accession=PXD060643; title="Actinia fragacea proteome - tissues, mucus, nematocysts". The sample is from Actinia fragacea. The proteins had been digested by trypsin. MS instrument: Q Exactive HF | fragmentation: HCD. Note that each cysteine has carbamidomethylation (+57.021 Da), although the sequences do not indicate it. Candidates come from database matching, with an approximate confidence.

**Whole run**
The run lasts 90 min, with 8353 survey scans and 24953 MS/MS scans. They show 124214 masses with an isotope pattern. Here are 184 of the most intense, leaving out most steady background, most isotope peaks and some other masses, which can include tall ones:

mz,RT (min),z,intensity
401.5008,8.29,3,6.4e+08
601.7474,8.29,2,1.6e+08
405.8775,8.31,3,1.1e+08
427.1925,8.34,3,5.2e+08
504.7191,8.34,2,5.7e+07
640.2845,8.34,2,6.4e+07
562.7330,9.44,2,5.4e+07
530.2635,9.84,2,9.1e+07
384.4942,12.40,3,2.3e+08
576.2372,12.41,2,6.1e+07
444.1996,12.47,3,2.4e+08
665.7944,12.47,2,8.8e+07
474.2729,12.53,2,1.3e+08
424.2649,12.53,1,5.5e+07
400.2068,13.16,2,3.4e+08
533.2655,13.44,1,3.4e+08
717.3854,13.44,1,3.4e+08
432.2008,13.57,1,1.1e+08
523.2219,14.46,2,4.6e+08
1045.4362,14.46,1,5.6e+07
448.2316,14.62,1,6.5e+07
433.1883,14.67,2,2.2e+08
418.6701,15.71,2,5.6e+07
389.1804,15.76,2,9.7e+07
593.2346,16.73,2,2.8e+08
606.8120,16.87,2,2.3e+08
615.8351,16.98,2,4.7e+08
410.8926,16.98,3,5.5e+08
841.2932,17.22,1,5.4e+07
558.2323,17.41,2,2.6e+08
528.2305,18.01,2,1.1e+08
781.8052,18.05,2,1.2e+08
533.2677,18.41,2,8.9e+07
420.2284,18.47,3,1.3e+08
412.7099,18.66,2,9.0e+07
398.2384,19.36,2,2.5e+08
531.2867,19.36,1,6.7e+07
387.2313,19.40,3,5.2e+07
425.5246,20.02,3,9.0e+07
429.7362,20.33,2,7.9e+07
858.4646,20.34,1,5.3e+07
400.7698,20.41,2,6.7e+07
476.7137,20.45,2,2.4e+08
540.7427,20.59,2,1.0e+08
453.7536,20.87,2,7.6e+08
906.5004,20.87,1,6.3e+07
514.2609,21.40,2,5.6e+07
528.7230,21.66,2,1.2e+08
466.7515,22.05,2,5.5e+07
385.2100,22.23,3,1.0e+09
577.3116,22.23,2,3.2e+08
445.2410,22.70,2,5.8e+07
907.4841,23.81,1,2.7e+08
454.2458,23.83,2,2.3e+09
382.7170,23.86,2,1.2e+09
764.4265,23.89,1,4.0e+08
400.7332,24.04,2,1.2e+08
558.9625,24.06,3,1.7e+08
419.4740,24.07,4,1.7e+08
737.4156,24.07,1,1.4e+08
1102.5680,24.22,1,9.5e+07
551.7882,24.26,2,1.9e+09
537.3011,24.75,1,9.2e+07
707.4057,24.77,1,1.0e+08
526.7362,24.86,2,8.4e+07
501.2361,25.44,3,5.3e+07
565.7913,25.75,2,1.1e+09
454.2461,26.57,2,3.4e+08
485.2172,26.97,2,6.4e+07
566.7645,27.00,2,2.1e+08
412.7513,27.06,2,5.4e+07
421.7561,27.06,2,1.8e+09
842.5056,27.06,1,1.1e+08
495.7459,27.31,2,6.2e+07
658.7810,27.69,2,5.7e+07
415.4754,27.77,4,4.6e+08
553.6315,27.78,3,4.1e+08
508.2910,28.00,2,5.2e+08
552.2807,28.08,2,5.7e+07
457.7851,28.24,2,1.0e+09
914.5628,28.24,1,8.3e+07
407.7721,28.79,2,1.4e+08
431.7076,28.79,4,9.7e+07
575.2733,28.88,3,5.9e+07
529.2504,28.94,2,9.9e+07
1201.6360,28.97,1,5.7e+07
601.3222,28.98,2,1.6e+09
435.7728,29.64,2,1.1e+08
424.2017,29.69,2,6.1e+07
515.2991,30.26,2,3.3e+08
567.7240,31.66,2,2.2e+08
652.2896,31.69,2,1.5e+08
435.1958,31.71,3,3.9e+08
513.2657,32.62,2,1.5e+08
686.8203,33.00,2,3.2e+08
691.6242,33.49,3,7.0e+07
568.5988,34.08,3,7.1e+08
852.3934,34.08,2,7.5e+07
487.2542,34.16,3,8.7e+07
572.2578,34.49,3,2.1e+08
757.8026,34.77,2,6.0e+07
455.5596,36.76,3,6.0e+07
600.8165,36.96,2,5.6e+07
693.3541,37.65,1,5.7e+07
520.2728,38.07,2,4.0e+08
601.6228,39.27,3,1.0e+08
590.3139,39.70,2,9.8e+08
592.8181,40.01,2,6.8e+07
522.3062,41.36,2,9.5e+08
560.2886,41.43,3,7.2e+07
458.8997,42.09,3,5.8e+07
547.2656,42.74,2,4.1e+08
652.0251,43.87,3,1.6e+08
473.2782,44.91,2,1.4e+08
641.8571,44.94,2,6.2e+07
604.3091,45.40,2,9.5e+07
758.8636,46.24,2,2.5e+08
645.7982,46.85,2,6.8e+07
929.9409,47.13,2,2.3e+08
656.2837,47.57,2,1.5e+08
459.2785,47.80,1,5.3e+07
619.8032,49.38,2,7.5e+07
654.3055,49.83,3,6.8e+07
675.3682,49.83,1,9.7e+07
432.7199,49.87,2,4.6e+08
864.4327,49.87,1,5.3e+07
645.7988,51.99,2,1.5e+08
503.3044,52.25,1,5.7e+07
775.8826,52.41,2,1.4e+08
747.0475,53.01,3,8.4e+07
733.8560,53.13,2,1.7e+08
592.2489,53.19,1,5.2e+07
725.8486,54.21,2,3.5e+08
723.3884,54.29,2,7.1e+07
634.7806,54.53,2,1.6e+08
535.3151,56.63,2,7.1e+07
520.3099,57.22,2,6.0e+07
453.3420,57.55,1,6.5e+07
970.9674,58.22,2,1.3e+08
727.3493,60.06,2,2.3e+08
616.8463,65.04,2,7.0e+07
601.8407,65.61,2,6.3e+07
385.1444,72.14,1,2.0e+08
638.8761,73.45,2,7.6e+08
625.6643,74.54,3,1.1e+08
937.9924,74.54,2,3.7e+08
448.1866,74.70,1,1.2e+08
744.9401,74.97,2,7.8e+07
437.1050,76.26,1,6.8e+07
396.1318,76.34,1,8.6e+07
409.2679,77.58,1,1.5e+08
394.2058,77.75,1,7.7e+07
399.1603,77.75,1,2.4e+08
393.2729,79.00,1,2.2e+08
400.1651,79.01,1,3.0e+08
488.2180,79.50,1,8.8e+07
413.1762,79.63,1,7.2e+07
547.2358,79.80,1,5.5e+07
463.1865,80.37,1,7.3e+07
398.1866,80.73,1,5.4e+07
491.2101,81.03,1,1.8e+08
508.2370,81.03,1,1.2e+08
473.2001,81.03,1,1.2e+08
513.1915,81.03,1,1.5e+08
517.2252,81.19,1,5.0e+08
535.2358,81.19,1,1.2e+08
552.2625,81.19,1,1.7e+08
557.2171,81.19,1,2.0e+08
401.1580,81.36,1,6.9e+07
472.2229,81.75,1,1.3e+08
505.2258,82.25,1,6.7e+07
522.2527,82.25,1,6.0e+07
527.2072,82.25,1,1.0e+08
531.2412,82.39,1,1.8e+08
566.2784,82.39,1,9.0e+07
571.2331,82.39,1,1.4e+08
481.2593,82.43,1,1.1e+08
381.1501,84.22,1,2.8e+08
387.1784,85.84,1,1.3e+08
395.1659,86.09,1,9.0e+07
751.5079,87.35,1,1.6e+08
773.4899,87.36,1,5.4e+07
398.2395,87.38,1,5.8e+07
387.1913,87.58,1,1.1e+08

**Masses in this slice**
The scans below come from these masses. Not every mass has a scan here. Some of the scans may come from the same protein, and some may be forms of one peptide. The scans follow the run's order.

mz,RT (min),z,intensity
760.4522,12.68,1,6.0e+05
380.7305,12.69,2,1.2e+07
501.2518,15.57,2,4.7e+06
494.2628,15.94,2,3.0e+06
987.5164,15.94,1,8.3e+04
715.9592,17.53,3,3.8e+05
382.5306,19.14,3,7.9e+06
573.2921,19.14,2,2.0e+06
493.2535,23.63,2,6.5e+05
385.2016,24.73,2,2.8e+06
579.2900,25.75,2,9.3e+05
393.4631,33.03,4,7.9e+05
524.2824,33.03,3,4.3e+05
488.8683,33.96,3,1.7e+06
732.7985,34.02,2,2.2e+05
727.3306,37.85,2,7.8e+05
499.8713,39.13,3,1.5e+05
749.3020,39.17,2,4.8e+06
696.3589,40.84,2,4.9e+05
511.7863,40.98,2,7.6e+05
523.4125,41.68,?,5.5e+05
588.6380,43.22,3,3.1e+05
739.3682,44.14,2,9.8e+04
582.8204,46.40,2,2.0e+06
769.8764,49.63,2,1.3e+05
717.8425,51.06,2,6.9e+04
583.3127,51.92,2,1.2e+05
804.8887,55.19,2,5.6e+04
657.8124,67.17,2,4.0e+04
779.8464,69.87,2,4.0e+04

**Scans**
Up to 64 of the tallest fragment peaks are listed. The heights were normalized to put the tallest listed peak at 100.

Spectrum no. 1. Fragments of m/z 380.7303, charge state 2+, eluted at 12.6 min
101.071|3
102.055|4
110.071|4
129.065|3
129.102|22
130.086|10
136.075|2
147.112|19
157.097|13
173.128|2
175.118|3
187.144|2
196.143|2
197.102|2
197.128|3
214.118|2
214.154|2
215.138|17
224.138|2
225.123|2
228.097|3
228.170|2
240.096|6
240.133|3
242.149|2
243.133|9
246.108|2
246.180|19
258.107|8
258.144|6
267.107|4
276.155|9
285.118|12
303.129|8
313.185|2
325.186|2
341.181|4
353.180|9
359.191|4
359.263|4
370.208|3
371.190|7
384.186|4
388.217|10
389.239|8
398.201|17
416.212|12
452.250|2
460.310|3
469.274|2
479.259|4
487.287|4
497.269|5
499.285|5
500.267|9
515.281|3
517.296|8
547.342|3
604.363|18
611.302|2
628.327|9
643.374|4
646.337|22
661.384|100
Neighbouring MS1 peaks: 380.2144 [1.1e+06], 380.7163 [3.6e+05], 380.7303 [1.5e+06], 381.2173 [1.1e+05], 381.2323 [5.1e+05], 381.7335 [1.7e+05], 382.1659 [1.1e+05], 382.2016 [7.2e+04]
Ranking: {"VGGSTIVK": "99%"}
Peak identities: {"129.102": "a2", "130.086": "y1-NH3", "147.112": "y1", "157.097": "b2", "187.144": "int(TI-CO)", "197.128": "int(TI-H2O)", "214.118": "b3", "215.138": "int(TI)", "228.097": "int(GST-H2O)", "228.170": "y2-H2O", "246.108": "int(GST)", "246.180": "y2", "303.129": "int(GGST)", "359.191": "int(GSTI)", "359.263": "y3", "384.186": "b5-H2O", "460.310": "y4", "487.287": "a6", "497.269": "b6-H2O", "515.281": "b6", "547.342": "y5", "604.363": "y6", "643.374": "y7-H2O", "661.384": "y7"}

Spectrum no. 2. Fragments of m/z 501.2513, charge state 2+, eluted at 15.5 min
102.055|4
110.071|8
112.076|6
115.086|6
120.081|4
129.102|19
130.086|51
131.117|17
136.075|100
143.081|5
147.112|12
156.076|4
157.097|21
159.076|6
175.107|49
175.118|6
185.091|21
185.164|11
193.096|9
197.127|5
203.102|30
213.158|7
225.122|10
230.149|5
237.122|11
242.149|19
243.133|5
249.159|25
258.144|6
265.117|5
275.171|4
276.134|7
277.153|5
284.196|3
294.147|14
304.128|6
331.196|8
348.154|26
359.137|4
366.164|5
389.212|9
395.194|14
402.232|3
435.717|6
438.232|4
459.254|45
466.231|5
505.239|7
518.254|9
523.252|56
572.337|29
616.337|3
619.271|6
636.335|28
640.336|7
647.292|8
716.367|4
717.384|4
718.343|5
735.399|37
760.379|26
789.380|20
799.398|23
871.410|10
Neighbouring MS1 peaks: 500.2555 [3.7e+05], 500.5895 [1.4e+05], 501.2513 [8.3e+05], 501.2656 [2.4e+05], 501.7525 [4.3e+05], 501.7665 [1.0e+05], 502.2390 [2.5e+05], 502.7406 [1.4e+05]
Ranking: {"TTYIGATM[+15.9949]K": "99%"}
Peak identities: {"129.102": "y1-H2O", "130.086": "y1-NH3", "136.075": "Y immonium", "147.112": "y1", "175.107": "a2", "185.091": "b2-H2O", "203.102": "b2", "230.149": "y2-CH4SO", "237.122": "int(TY-CO)", "242.149": "int(IGA)", "249.159": "int(YI-CO)", "265.117": "int(TY)", "276.134": "y2-H2O", "277.153": "int(YI)", "294.147": "y2", "331.196": "y3-CH4SO", "348.154": "b3-H2O", "366.164": "b3", "395.194": "y3", "402.232": "y4-CH4SO", "459.254": "y5-CH4SO", "466.231": "y4", "505.239": "y5-H2O", "518.254": "b5-H2O", "523.252": "y5", "572.337": "y6-CH4SO", "636.335": "y6", "735.399": "y7-CH4SO", "799.398": "y7"}

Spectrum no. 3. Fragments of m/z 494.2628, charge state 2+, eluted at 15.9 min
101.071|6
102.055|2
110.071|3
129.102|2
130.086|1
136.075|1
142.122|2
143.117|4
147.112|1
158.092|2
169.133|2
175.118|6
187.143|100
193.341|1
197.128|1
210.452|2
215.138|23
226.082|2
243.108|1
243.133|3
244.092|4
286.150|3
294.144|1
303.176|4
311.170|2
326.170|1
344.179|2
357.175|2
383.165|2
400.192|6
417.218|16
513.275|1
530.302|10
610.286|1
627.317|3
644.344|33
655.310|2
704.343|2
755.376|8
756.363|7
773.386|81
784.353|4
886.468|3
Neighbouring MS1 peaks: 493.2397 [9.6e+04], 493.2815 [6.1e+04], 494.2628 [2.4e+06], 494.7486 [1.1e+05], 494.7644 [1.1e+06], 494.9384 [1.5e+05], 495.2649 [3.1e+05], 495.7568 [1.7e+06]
Ranking: {"TLENINQR": "99%"}
Peak identities: {"101.071": "Q immonium", "102.055": "E immonium", "158.092": "y1-NH3", "175.118": "y1", "187.143": "a2", "197.128": "b2-H2O", "215.138": "b2", "226.082": "int(EN-H2O)", "243.108": "int(NQ)", "243.133": "int(LE)", "244.092": "int(EN)", "286.150": "y2-NH3", "303.176": "y2", "326.170": "b3-H2O", "344.179": "b3", "357.175": "int(LEN)", "400.192": "y3-NH3", "417.218": "y3", "513.275": "y4-NH3", "530.302": "y4", "627.317": "y5-NH3", "644.344": "y5", "755.376": "y6-H2O", "756.363": "y6-NH3", "773.386": "y6", "886.468": "y7"}

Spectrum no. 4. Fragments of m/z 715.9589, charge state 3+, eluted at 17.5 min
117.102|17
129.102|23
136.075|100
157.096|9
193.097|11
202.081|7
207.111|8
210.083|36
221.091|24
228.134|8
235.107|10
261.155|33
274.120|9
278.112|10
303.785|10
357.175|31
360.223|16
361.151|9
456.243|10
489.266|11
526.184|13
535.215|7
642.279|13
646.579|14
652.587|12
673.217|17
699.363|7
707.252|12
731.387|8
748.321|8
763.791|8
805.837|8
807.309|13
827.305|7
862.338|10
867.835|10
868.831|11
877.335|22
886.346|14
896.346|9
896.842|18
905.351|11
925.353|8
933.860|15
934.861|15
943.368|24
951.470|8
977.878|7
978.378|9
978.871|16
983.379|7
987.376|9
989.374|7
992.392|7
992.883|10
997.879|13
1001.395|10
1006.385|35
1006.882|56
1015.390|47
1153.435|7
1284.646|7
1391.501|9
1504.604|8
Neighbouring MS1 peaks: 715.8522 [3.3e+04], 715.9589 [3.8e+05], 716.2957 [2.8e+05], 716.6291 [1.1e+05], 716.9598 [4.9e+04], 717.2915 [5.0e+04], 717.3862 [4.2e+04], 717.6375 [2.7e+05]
Ranking: no peptide assigned

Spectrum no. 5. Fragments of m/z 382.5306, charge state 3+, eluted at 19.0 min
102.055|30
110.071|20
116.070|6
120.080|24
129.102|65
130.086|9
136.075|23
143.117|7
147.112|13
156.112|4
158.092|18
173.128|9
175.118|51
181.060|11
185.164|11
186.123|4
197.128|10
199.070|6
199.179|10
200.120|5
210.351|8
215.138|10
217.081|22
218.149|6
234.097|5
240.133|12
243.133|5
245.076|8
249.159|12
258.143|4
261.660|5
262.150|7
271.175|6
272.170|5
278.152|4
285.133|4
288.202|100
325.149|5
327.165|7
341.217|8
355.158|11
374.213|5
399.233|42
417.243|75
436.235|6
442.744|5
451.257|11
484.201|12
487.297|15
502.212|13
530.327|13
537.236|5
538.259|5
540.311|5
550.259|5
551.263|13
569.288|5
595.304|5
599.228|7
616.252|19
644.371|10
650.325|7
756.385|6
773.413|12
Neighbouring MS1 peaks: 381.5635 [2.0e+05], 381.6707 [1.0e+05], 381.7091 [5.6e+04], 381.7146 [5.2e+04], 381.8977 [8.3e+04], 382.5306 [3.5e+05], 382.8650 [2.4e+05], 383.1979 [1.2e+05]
Ranking: {"DEKENLEIR": "99%"}
Peak identities: {"102.055": "E immonium", "158.092": "y1-NH3", "175.118": "y1", "200.120": "y3-H2O++", "215.138": "int(LE-CO)", "217.081": "a2", "240.133": "int(EK-H2O)", "243.133": "int(LE)", "245.076": "b2", "258.143": "int(EK)", "271.175": "y2-NH3", "288.202": "y2", "355.158": "b3-H2O", "399.233": "y3-H2O", "417.243": "y3", "442.744": "y7-NH3++", "451.257": "y7++", "484.201": "b4-H2O", "502.212": "b4", "530.327": "y4", "599.228": "b5-NH3", "616.252": "b5", "644.371": "y5", "756.385": "y6-NH3", "773.413": "y6"}

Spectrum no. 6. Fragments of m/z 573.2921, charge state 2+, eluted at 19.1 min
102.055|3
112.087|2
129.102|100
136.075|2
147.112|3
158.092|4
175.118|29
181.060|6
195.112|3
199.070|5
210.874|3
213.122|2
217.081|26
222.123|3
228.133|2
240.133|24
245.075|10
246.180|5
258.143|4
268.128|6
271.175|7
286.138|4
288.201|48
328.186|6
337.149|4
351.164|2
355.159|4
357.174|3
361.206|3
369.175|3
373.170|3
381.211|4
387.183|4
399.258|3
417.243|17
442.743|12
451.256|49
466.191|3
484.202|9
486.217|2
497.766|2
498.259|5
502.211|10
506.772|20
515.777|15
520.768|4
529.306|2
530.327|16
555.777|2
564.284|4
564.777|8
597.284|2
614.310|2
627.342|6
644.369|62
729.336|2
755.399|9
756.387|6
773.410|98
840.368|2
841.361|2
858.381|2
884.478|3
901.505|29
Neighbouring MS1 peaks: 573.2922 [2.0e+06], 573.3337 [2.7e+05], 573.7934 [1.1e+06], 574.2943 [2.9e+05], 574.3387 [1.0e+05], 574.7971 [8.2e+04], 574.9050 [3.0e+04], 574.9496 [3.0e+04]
The same neutral mass as scan 5, in a different charge state and at about the same time. Recurring here: scan 5's b4, y1, y2, y3, y4, y5, y6 and y7++.
Ranking: {"DEKENLEIR": "99%"}
Peak identities: {"102.055": "E immonium", "112.087": "R-NH3 immonium", "158.092": "y1-NH3", "175.118": "y1", "217.081": "a2", "228.133": "int(NL)", "240.133": "int(EK-H2O)", "245.075": "b2", "258.143": "int(EK)", "271.175": "y2-NH3", "288.201": "y2", "355.159": "b3-H2O", "357.174": "int(ENL)", "369.175": "int(EKE-H2O)", "373.170": "b3", "387.183": "int(EKE)", "417.243": "y3", "442.743": "y7-NH3++", "451.256": "y7++", "484.202": "b4-H2O", "486.217": "int(ENLE)", "502.211": "b4", "506.772": "y8-H2O++", "515.777": "y8++", "530.327": "y4", "564.284": "prec-H2O++", "564.777": "prec-NH3++", "627.342": "y5-NH3", "644.369": "y5", "729.336": "b6", "755.399": "y6-H2O", "756.387": "y6-NH3", "773.410": "y6", "840.368": "b7-H2O", "858.381": "b7", "884.478": "y7-NH3", "901.505": "y7"}

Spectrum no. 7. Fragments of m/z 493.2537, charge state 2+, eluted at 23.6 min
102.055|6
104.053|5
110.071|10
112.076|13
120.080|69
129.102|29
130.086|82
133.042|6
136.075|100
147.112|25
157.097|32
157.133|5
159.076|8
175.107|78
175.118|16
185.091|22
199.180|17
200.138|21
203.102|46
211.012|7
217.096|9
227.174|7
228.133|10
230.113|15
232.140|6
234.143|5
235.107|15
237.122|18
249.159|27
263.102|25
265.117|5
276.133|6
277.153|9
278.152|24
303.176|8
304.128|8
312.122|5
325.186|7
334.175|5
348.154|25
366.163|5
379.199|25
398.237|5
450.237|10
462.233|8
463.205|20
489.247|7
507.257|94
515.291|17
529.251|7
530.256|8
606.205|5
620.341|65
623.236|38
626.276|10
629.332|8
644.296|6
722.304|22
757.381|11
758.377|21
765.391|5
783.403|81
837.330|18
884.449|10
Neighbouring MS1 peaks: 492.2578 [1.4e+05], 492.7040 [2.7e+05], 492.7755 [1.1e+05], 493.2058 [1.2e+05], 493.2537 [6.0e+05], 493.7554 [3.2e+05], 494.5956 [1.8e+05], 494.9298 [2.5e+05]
Compared with scan 2, the neutral mass is about 16.00 Da lighter. The peaks in common include scan 2's b2, b3 and y1. Moved by the same mass: that scan's y2 to 278.152, y3 to 379.199, y4 to 450.237, y5 to 507.257, y6 to 620.341.
Ranking: {"TTYIGATMK": "99%"}
Peak identities: {"104.053": "M immonium", "129.102": "y1-H2O", "130.086": "y1-NH3", "136.075": "Y immonium", "147.112": "y1", "175.107": "a2", "185.091": "b2-H2O", "203.102": "b2", "230.113": "int(GAT)", "237.122": "int(TY-CO)", "249.159": "int(YI-CO)", "265.117": "int(TY)", "277.153": "int(YI)", "278.152": "y2", "334.175": "int(YIG)", "348.154": "b3-H2O", "366.163": "b3", "379.199": "y3", "450.237": "y4", "489.247": "y5-H2O", "507.257": "y5", "620.341": "y6", "765.391": "y7-H2O", "783.403": "y7", "884.449": "y8"}

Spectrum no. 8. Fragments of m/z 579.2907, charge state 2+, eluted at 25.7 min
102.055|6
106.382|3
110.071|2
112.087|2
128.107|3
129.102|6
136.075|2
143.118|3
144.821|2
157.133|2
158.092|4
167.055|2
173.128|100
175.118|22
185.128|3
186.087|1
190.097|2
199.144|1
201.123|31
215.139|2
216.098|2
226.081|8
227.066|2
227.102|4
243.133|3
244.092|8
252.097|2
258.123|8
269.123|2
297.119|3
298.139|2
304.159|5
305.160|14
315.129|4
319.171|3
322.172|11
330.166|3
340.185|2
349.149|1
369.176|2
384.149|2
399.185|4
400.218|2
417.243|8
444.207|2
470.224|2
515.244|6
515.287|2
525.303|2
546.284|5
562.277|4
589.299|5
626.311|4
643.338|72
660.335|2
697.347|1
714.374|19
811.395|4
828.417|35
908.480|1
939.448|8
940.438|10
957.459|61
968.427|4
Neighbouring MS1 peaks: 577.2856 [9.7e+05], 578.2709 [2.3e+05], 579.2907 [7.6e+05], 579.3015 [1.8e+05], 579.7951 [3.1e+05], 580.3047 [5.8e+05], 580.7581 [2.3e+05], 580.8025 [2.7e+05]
Ranking: {"SIENAPEIER": "99%"}
Peak identities: {"102.055": "E immonium", "112.087": "R-NH3 immonium", "158.092": "y1-NH3", "173.128": "a2", "175.118": "y1", "186.087": "int(NA)", "201.123": "b2", "215.139": "int(IE-CO)", "216.098": "int(EN-CO)", "226.081": "int(EN-H2O)", "227.102": "int(PE)", "243.133": "int(IE)", "244.092": "int(EN)", "297.119": "int(ENA-H2O)", "298.139": "int(APE)", "304.159": "y2", "315.129": "int(ENA)", "322.172": "y5++", "330.166": "b3", "340.185": "int(PEI)", "400.218": "y3-NH3", "417.243": "y3", "444.207": "b4", "470.224": "y8-H2O++", "515.244": "b5", "546.284": "y4", "626.311": "y5-NH3", "643.338": "y5", "697.347": "y6-NH3", "714.374": "y6", "811.395": "y7-NH3", "828.417": "y7", "939.448": "y8-H2O", "940.438": "y8-NH3", "957.459": "y8"}

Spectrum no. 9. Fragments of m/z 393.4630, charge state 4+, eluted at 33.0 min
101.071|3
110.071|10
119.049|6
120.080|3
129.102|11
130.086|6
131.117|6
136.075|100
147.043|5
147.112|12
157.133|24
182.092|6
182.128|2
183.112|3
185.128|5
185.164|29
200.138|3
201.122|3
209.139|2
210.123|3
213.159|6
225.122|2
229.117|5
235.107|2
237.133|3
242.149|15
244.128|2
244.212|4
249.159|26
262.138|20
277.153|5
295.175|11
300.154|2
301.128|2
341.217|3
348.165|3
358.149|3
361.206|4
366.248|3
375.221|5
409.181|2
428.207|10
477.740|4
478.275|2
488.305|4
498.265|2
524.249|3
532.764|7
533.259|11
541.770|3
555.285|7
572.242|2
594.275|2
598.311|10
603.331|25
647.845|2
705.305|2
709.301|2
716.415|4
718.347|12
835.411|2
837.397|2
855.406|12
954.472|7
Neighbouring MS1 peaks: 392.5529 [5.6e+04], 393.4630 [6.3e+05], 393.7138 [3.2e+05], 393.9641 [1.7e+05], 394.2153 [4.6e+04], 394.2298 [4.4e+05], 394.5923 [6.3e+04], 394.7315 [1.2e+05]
Ranking: {"YLVLQVHYGHVDK": "99%"}
Peak identities: {"101.071": "Q immonium", "110.071": "H immonium", "129.102": "y1-H2O", "130.086": "y1-NH3", "136.075": "Y immonium", "147.112": "y1", "185.164": "int(LV-CO)", "209.139": "int(VH-CO)", "213.159": "int(LV)", "237.133": "int(VH)", "242.149": "int(LQ)", "244.128": "y2-H2O", "249.159": "a2", "262.138": "y2", "277.153": "b2", "301.128": "int(HY)", "341.217": "int(VLQ)", "358.149": "int(HYG)", "361.206": "y3", "409.181": "int(GHVD)", "428.207": "y7++", "477.740": "y8++", "478.275": "int(LQVH)", "498.265": "y4", "532.764": "y9-H2O++", "533.259": "y9-NH3++", "541.770": "y9++", "555.285": "y5", "598.311": "y10++", "647.845": "y11++", "718.347": "y6", "837.397": "y7-H2O", "855.406": "y7", "954.472": "y8"}

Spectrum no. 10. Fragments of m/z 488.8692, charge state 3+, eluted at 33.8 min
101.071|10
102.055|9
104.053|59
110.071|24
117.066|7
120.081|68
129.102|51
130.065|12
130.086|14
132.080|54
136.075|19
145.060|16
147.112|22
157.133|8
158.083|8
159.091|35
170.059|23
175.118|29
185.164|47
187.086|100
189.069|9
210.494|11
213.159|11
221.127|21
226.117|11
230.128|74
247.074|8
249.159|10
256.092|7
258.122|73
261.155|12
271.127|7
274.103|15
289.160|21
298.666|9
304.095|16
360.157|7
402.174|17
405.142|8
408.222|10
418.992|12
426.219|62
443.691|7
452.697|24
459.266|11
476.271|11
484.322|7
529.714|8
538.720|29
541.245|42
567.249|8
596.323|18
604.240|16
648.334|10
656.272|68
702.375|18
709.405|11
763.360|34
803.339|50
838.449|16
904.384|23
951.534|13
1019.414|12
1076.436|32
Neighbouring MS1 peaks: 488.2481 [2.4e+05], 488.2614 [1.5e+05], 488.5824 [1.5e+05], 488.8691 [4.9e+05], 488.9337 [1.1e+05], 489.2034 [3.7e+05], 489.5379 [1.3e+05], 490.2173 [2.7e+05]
Ranking: {"AWMGDTFDDHNR": "99%"}
Peak identities: {"104.053": "M immonium", "110.071": "H immonium", "120.081": "F immonium", "159.091": "W immonium", "175.118": "y1", "189.069": "int(MG)", "230.128": "a2", "256.092": "int(GDT-H2O)", "258.122": "b2", "271.127": "y4++", "274.103": "int(GDT)", "289.160": "y2", "304.095": "int(MGD)", "402.174": "y6++", "405.142": "int(MGDT)", "426.219": "y3", "443.691": "y7-H2O++", "452.697": "y7++", "529.714": "y9-H2O++", "538.720": "y9++", "541.245": "y4", "604.240": "y10++", "656.272": "y5", "803.339": "y6", "904.384": "y7", "1019.414": "y8", "1076.436": "y9"}

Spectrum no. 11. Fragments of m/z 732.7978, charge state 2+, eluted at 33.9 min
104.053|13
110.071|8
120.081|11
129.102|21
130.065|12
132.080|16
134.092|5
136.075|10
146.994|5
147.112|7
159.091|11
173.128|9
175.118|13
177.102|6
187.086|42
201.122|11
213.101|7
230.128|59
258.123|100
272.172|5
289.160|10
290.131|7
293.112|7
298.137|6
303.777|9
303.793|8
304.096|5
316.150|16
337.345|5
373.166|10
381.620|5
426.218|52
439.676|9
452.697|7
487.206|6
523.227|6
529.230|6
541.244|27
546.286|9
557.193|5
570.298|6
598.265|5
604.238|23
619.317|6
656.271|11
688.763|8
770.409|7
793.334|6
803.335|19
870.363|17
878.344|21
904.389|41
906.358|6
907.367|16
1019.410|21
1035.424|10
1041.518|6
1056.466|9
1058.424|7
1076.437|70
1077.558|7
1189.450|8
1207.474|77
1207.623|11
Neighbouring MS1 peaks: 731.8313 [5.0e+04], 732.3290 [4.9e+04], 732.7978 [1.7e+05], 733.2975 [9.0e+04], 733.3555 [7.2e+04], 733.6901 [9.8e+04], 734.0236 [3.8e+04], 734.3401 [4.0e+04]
Same neutral mass as scan 10, at another charge and at about the same time. Shared peaks include that scan's y4, y5, y6, y7, y7++, y8, y9 and y10++.
Ranking: {"AWMGDTFDDHNR": "99%"}
Peak identities: {"104.053": "M immonium", "110.071": "H immonium", "120.081": "F immonium", "159.091": "W immonium", "175.118": "y1", "230.128": "a2", "258.123": "b2", "289.160": "y2", "304.096": "int(MGD)", "426.218": "y3", "452.697": "y7++", "541.244": "y4", "604.238": "y10++", "656.271": "y5", "688.763": "y11-NH3++", "803.335": "y6", "904.389": "y7", "1019.410": "y8", "1058.424": "y9-H2O", "1076.437": "y9", "1189.450": "y10-H2O", "1207.474": "y10"}

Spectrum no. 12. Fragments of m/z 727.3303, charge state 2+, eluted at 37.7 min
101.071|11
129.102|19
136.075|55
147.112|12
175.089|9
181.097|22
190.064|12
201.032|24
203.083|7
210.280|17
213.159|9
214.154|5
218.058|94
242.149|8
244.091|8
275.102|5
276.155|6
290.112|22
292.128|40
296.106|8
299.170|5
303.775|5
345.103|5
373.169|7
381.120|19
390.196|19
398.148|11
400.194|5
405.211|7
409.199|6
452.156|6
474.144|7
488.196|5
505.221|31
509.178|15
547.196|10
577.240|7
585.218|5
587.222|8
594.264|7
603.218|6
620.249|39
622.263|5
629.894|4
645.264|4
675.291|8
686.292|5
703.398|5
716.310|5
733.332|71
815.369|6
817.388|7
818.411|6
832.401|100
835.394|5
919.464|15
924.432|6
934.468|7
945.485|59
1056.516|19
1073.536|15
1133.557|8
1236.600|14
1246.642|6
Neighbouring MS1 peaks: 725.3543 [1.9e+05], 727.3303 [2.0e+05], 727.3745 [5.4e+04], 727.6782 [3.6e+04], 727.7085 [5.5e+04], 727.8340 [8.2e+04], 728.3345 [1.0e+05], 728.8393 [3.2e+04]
Ranking: none found

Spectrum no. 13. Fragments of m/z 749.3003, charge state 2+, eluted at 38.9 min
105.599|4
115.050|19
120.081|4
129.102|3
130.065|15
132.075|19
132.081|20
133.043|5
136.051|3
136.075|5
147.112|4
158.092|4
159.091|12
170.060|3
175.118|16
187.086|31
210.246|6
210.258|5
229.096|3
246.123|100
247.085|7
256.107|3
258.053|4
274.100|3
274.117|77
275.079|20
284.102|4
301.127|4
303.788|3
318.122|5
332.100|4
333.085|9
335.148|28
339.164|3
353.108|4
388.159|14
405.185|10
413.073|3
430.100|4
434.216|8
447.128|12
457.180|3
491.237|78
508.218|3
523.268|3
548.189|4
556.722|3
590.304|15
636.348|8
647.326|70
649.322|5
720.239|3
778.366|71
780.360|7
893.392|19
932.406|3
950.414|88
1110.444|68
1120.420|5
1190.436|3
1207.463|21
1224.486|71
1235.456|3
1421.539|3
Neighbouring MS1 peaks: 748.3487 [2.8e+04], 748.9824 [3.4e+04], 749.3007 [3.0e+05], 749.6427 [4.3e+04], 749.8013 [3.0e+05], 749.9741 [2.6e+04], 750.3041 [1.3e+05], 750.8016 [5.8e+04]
Ranking: {"SWNCGDMGVGVCR": "99%"}
Peak identities: {"133.043": "C(cam) immonium", "158.092": "y1-NH3", "159.091": "W immonium", "175.118": "y1", "246.123": "a2", "247.085": "int(NC-CO)", "256.107": "b2-H2O", "274.117": "b2", "275.079": "int(NC)", "301.127": "int(WN)", "318.122": "y2-NH3", "332.100": "int(NCG)", "333.085": "int(CGD)", "335.148": "y2", "388.159": "b3", "434.216": "y3", "447.128": "int(NCGD)", "491.237": "y4", "548.189": "b4", "590.304": "y5", "647.326": "y6", "720.239": "b6", "778.366": "y7", "893.392": "y8", "932.406": "y9-H2O", "950.414": "y9", "1110.444": "y10", "1207.463": "y11-NH3", "1224.486": "y11"}

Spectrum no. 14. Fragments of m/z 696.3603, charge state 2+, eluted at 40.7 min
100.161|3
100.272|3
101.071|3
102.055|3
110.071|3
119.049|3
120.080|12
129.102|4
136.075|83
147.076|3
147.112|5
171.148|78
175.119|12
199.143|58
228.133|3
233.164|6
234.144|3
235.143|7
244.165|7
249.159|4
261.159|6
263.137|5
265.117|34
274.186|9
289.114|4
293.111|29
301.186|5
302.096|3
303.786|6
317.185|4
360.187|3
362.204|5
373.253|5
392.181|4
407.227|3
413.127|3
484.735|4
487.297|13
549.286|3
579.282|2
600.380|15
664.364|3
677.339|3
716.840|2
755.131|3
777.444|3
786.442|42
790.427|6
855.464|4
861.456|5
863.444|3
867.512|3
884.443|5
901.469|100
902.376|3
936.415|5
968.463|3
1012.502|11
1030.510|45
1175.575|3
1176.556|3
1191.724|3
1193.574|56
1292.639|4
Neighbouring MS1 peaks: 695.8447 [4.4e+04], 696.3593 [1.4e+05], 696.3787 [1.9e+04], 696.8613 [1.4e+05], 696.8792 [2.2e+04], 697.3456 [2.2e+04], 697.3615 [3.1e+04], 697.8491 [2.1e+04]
Ranking: {"VVYEN[+0.9840]GELNVVR": "99%"}
Peak identities: {"102.055": "E immonium", "136.075": "Y immonium", "171.148": "a2", "175.119": "y1", "199.143": "b2", "228.133": "int(LN)", "235.143": "int(VY-CO)", "263.137": "int(VY)", "265.117": "int(YE-CO)", "274.186": "y2", "293.111": "int(YE)", "302.096": "int(EN[+0.9840]G)", "362.204": "b3", "373.253": "y3", "392.181": "int(VYE)", "487.297": "y4", "600.380": "y5", "786.442": "y7", "884.443": "y8-NH3", "901.469": "y8", "1012.502": "y9-H2O", "1030.510": "y9", "1176.556": "y10-NH3", "1193.574": "y10", "1292.639": "y11"}

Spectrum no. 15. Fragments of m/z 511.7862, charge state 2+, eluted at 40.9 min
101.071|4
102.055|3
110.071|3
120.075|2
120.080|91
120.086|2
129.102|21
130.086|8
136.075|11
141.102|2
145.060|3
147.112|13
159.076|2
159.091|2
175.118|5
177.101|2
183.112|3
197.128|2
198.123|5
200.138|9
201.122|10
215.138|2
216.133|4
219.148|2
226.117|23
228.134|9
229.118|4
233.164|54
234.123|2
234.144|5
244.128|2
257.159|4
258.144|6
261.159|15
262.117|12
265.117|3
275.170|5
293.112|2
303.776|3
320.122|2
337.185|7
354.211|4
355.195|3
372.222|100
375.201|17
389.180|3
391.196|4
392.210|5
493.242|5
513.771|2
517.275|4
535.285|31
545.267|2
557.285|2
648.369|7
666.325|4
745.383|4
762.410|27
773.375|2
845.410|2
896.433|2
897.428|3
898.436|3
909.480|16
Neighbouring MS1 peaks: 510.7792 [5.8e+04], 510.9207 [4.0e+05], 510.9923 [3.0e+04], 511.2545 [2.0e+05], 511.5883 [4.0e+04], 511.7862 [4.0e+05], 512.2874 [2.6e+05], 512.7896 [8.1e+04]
Ranking: {"IFNIYPQK": "99%"}
Peak identities: {"101.071": "Q immonium", "120.080": "F immonium", "129.102": "y1-H2O", "130.086": "y1-NH3", "136.075": "Y immonium", "147.112": "y1", "198.123": "int(PQ-CO)", "200.138": "int(NI-CO)", "226.117": "int(PQ)", "228.134": "int(NI)", "233.164": "a2", "234.123": "int(FN-CO)", "257.159": "y2-H2O", "258.144": "y2-NH3", "261.159": "b2", "262.117": "int(FN)", "275.170": "y2", "354.211": "y3-H2O", "355.195": "y3-NH3", "372.222": "y3", "375.201": "b3", "389.180": "int(YPQ)", "391.196": "int(NIY)", "517.275": "y4-H2O", "535.285": "y4", "648.369": "y5", "745.383": "y6-NH3", "762.410": "y6", "909.480": "y7"}

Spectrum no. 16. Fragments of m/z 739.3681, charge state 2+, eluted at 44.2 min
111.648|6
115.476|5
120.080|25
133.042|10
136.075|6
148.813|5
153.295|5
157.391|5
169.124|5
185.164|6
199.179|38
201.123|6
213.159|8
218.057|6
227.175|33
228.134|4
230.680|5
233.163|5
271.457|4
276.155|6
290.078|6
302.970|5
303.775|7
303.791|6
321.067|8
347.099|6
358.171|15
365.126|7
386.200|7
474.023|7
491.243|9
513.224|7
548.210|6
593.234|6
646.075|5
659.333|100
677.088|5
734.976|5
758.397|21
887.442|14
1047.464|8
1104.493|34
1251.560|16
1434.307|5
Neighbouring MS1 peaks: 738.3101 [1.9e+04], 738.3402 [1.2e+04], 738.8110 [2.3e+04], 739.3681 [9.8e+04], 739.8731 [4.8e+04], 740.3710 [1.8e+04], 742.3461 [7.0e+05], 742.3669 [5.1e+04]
Ranking: {"LLFGCEVPASQEK": "99%"}
Peak identities: {"120.080": "F immonium", "133.042": "C(cam) immonium", "199.179": "a2", "218.057": "int(GC)", "227.175": "b2", "276.155": "y2", "290.078": "int(CE)", "347.099": "int(GCE)", "365.126": "int(FGC)", "386.200": "y3-H2O", "491.243": "y4", "513.224": "int(PASQE)", "659.333": "y6", "758.397": "y7", "887.442": "y8", "1047.464": "y9", "1104.493": "y10", "1251.560": "y11"}

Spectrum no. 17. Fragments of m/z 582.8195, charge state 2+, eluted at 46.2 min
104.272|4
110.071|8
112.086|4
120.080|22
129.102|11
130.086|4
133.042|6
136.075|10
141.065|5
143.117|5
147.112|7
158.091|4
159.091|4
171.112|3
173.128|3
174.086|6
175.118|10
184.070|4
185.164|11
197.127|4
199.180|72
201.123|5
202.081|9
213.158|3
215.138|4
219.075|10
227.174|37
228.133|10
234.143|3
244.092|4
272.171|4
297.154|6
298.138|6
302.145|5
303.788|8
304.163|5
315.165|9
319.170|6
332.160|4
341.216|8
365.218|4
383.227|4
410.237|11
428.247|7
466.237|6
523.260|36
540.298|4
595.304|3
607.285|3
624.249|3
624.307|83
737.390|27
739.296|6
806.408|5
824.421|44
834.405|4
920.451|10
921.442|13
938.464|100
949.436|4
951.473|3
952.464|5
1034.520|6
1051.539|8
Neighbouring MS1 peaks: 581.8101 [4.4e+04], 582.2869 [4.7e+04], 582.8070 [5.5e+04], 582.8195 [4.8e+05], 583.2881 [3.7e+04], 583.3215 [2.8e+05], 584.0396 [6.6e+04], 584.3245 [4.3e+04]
Ranking: {"LLNSLTGFGSR": "99%"}
Peak identities: {"112.086": "R-NH3 immonium", "120.080": "F immonium", "158.091": "y1-NH3", "173.128": "int(SL-CO)", "174.086": "int(NS-CO)", "175.118": "y1", "184.070": "int(NS-H2O)", "197.127": "int(LT-H2O)", "199.180": "a2", "201.123": "int(SL)", "202.081": "int(NS)", "215.138": "int(LT)", "227.174": "b2", "228.133": "int(LN)", "297.154": "int(LNS-H2O)", "302.145": "y3-NH3", "315.165": "int(LNS)", "319.170": "y3", "341.216": "b3", "410.237": "b4-H2O", "428.247": "b4", "466.237": "y4", "523.260": "y5", "607.285": "y6-NH3", "624.307": "y6", "737.390": "y7", "806.408": "y8-H2O", "824.421": "y8", "920.451": "y9-H2O", "921.442": "y9-NH3", "938.464": "y9", "1034.520": "y10-NH3", "1051.539": "y10"}

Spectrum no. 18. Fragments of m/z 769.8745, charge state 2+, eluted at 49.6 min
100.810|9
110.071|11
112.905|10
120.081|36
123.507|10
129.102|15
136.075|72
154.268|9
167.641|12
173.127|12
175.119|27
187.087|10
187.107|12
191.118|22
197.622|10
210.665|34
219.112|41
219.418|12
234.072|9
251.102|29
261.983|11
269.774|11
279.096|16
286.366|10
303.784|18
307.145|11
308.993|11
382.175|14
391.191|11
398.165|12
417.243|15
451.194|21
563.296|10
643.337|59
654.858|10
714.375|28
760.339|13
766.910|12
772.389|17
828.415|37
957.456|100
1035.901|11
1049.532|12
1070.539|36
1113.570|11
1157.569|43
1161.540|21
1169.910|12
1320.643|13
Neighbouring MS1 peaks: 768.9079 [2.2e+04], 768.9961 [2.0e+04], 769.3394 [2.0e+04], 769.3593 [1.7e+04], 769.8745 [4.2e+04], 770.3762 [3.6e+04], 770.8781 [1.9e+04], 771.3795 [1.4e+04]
Relative to scan 8, this peptide measures about 381.17 Da heavier. Recurring here: that scan's y1, y3, y5, y6, y7 and y8.
Ranking: {"AFYSIENAPEIER": "99%"}
Peak identities: {"120.081": "F immonium", "136.075": "Y immonium", "175.119": "y1", "191.118": "a2", "219.112": "b2", "251.102": "int(YS)", "382.175": "b3", "417.243": "y3", "451.194": "b4-H2O", "643.337": "y5", "714.375": "y6", "828.415": "y7", "957.456": "y8", "1070.539": "y9", "1157.569": "y10", "1320.643": "y11"}

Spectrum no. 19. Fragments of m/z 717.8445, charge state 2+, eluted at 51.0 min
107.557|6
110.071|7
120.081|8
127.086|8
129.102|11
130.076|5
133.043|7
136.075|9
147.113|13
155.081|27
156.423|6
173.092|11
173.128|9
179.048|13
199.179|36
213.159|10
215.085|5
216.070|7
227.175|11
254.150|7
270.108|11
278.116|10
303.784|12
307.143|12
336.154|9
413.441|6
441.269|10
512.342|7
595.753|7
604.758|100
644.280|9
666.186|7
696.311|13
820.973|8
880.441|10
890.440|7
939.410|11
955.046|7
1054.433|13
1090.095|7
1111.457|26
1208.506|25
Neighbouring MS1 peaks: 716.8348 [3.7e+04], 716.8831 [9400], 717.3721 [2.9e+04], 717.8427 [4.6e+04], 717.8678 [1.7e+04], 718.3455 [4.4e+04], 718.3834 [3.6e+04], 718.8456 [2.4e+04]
Ranking: {"LIPGDGWNQFCK": "99%"}
Peak identities: {"120.081": "F immonium", "127.086": "int(PG-CO)", "129.102": "y1-H2O", "133.043": "C(cam) immonium", "147.113": "y1", "155.081": "int(PG)", "199.179": "a2", "227.175": "b2", "270.108": "int(PGD)", "307.143": "y2", "595.753": "y10-H2O++", "604.758": "y10++", "696.311": "y5", "939.410": "y7", "1054.433": "y8", "1111.457": "y9", "1208.506": "y10"}

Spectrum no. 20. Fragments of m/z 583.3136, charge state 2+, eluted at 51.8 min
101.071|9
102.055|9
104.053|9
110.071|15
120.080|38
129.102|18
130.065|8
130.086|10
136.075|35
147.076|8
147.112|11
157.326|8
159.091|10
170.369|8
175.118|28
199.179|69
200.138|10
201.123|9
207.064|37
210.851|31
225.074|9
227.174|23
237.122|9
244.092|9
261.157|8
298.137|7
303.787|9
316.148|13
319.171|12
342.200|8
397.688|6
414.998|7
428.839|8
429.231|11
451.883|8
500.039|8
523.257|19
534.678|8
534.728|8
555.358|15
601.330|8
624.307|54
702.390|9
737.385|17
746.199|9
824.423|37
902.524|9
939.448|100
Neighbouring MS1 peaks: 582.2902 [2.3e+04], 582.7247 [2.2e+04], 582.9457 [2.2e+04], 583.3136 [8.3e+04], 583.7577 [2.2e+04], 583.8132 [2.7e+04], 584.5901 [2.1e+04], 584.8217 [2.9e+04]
Compared with scan 17, the neutral mass is about 0.99 Da heavier. The peaks in common include that scan's b2, y1, y3, y5, y6, y7 and y8. Moved by the same mass: that scan's b3 to 342.200, b4 to 429.231, y9 to 939.448.
Ranking: {"LLN[+0.9840]SLTGFGSR": "99%"}
Peak identities: {"120.080": "F immonium", "175.118": "y1", "199.179": "a2", "201.123": "int(SL)", "227.174": "b2", "298.137": "int(LN[+0.9840]S-H2O)", "316.148": "int(LN[+0.9840]S)", "319.171": "y3", "342.200": "b3", "429.231": "b4", "523.257": "y5", "624.307": "y6", "737.385": "y7", "824.423": "y8", "939.448": "y9"}

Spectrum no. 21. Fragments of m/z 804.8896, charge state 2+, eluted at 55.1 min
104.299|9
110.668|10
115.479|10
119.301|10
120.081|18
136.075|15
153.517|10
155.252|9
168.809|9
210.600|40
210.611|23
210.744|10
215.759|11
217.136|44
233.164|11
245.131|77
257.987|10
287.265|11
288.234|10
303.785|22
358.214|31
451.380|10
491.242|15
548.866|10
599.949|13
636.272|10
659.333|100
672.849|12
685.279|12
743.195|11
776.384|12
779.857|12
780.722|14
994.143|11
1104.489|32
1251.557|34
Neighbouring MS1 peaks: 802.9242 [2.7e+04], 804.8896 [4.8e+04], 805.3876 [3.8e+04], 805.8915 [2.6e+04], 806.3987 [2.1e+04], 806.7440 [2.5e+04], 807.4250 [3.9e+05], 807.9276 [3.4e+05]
Relative to scan 16, the neutral mass is about 131.04 Da heavier. Recurring here: scan 16's y4, y6, y10 and y11. Shifted by that mass: that scan's b2 to 358.214 (b3 here).
Ranking: {"MLLFGCEVPASQEK": "90%"}
Peak identities: {"120.081": "F immonium", "217.136": "a2", "245.131": "b2", "358.214": "b3", "491.242": "y4", "659.333": "y6", "1104.489": "y10", "1251.557": "y11"}

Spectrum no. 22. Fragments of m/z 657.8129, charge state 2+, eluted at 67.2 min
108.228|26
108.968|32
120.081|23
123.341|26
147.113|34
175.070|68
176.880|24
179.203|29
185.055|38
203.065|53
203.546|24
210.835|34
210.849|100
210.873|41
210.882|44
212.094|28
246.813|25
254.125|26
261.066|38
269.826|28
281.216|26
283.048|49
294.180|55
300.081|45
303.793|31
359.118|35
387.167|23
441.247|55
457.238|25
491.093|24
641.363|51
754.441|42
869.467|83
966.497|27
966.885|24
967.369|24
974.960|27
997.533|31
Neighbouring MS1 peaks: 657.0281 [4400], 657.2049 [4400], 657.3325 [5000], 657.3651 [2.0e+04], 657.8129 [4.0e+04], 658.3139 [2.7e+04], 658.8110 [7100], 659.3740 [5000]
Ranking: {"DSDQDLSIFFK": "99%"}
Peak identities: {"120.081": "F immonium", "147.113": "y1", "175.070": "a2", "185.055": "b2-H2O", "203.065": "b2", "294.180": "y2", "300.081": "b3-H2O", "359.118": "int(DQD)", "441.247": "y3", "641.363": "y5", "754.441": "y6", "869.467": "y7", "997.533": "y8"}

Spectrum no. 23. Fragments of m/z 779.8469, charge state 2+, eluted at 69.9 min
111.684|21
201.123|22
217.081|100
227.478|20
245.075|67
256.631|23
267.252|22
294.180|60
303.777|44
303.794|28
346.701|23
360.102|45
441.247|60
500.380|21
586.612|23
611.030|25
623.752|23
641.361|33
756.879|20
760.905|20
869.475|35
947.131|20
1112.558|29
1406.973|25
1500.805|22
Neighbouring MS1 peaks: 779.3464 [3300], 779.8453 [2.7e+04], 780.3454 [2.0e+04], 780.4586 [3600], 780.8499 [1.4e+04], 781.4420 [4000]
Relative to scan 22, this peptide measures about 244.07 Da heavier. Recurring here: scan 22's y2, y3, y5 and y7.
Ranking: {"DEDSDQDLSIFFK": "99%"}
Peak identities: {"201.123": "int(LS)", "217.081": "a2", "245.075": "b2", "294.180": "y2", "360.102": "b3", "441.247": "y3", "641.361": "y5", "869.475": "y7", "1112.558": "y9"}

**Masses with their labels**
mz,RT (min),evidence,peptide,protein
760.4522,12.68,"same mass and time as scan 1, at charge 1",VGGSTIVK,Peptidyl-glycine alpha-amidating monooxygenase B-like isoform X1 (A0A6P8HEP5)
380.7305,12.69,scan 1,VGGSTIVK,Peptidyl-glycine alpha-amidating monooxygenase B-like isoform X1 (A0A6P8HEP5)
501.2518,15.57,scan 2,TTYIGATM[+15.9949]K,Peptidyl-glycine alpha-amidating monooxygenase B-like isoform X1 (A0A6P8HEP5)
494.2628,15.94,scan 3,TLENINQR,Tetraspanin (A0A6P8HND0)
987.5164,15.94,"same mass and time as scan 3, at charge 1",TLENINQR,Tetraspanin (A0A6P8HND0)
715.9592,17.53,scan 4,unlabelled,-
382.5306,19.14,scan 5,DEKENLEIR,Peptidyl-glycine alpha-amidating monooxygenase B-like isoform X1 (A0A6P8HEP5)
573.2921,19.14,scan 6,DEKENLEIR,Peptidyl-glycine alpha-amidating monooxygenase B-like isoform X1 (A0A6P8HEP5)
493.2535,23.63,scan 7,TTYIGATMK,Peptidyl-glycine alpha-amidating monooxygenase B-like isoform X1 (A0A6P8HEP5)
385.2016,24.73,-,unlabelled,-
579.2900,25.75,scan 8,SIENAPEIER,Peptidyl-glycine alpha-amidating monooxygenase B-like isoform X1 (A0A6P8HEP5)
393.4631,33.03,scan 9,YLVLQVHYGHVDK,Peptidyl-glycine alpha-amidating monooxygenase B-like isoform X1 (A0A6P8HEP5)
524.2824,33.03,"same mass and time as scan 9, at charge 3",YLVLQVHYGHVDK,Peptidyl-glycine alpha-amidating monooxygenase B-like isoform X1 (A0A6P8HEP5)
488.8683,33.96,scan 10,AWMGDTFDDHNR,Peptidyl-glycine alpha-amidating monooxygenase B-like isoform X1 (A0A6P8HEP5)
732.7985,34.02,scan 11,AWMGDTFDDHNR,Peptidyl-glycine alpha-amidating monooxygenase B-like isoform X1 (A0A6P8HEP5)
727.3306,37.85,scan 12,unlabelled,-
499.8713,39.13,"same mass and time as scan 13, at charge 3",SWNCGDMGVGVCR,Peptidyl-glycine alpha-amidating monooxygenase B-like isoform X1 (A0A6P8HEP5)
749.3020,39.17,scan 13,SWNCGDMGVGVCR,Peptidyl-glycine alpha-amidating monooxygenase B-like isoform X1 (A0A6P8HEP5)
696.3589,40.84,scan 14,VVYEN[+0.9840]GELNVVR,dihydropyrimidinase (A0A6P8JAU8)
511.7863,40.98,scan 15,IFNIYPQK,dihydropyrimidinase (A0A6P8JAU8)
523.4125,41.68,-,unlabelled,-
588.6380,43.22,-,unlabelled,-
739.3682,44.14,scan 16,LLFGCEVPASQEK,Peptidyl-glycine alpha-amidating monooxygenase B-like isoform X1 (A0A6P8HEP5)
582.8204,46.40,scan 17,LLNSLTGFGSR,Peptidyl-glycine alpha-amidating monooxygenase B-like isoform X1 (A0A6P8HEP5)
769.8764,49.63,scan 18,AFYSIENAPEIER,Peptidyl-glycine alpha-amidating monooxygenase B-like isoform X1 (A0A6P8HEP5)
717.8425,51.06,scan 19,LIPGDGWNQFCK,Peptidyl-glycine alpha-amidating monooxygenase B-like isoform X1 (A0A6P8HEP5)
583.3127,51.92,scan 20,LLN[+0.9840]SLTGFGSR,Peptidyl-glycine alpha-amidating monooxygenase B-like isoform X1 (A0A6P8HEP5)
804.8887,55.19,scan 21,MLLFGCEVPASQEK,Peptidyl-glycine alpha-amidating monooxygenase B-like isoform X1 (A0A6P8HEP5)
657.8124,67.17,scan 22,DSDQDLSIFFK,Uncharacterized protein LOC116301668 (A0A6P8IJI4)
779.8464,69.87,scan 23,DEDSDQDLSIFFK,Uncharacterized protein LOC116301668 (A0A6P8IJI4)

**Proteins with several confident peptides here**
- Scans 1, 2, 5, 6, 7, 8, 9, 10, 11, 13, 16, 17, 18, 19, 20 and 21: 12 peptides of Peptidyl-glycine alpha-amidating monooxygenase B-like isoform X1 (LOC116290559, A0A6P8HEP5, Actinia tenebrosa). These scans cover residues 46-54, 95-121, 149-169, 268-280, 298-306, 422-433, 509-520 and 607-617 of its 696 residues.
- Scans 14 and 15: 2 peptides of dihydropyrimidinase (LOC116307765, A0A6P8JAU8, Actinia tenebrosa). These scans cover residues 385-392 and 446-457 of its 568 residues.
- Scans 22 and 23: 2 peptides of Uncharacterized protein LOC116301668 (LOC116301668, A0A6P8IJI4, Actinia tenebrosa). These scans cover residues 52-64 of its 107 residues.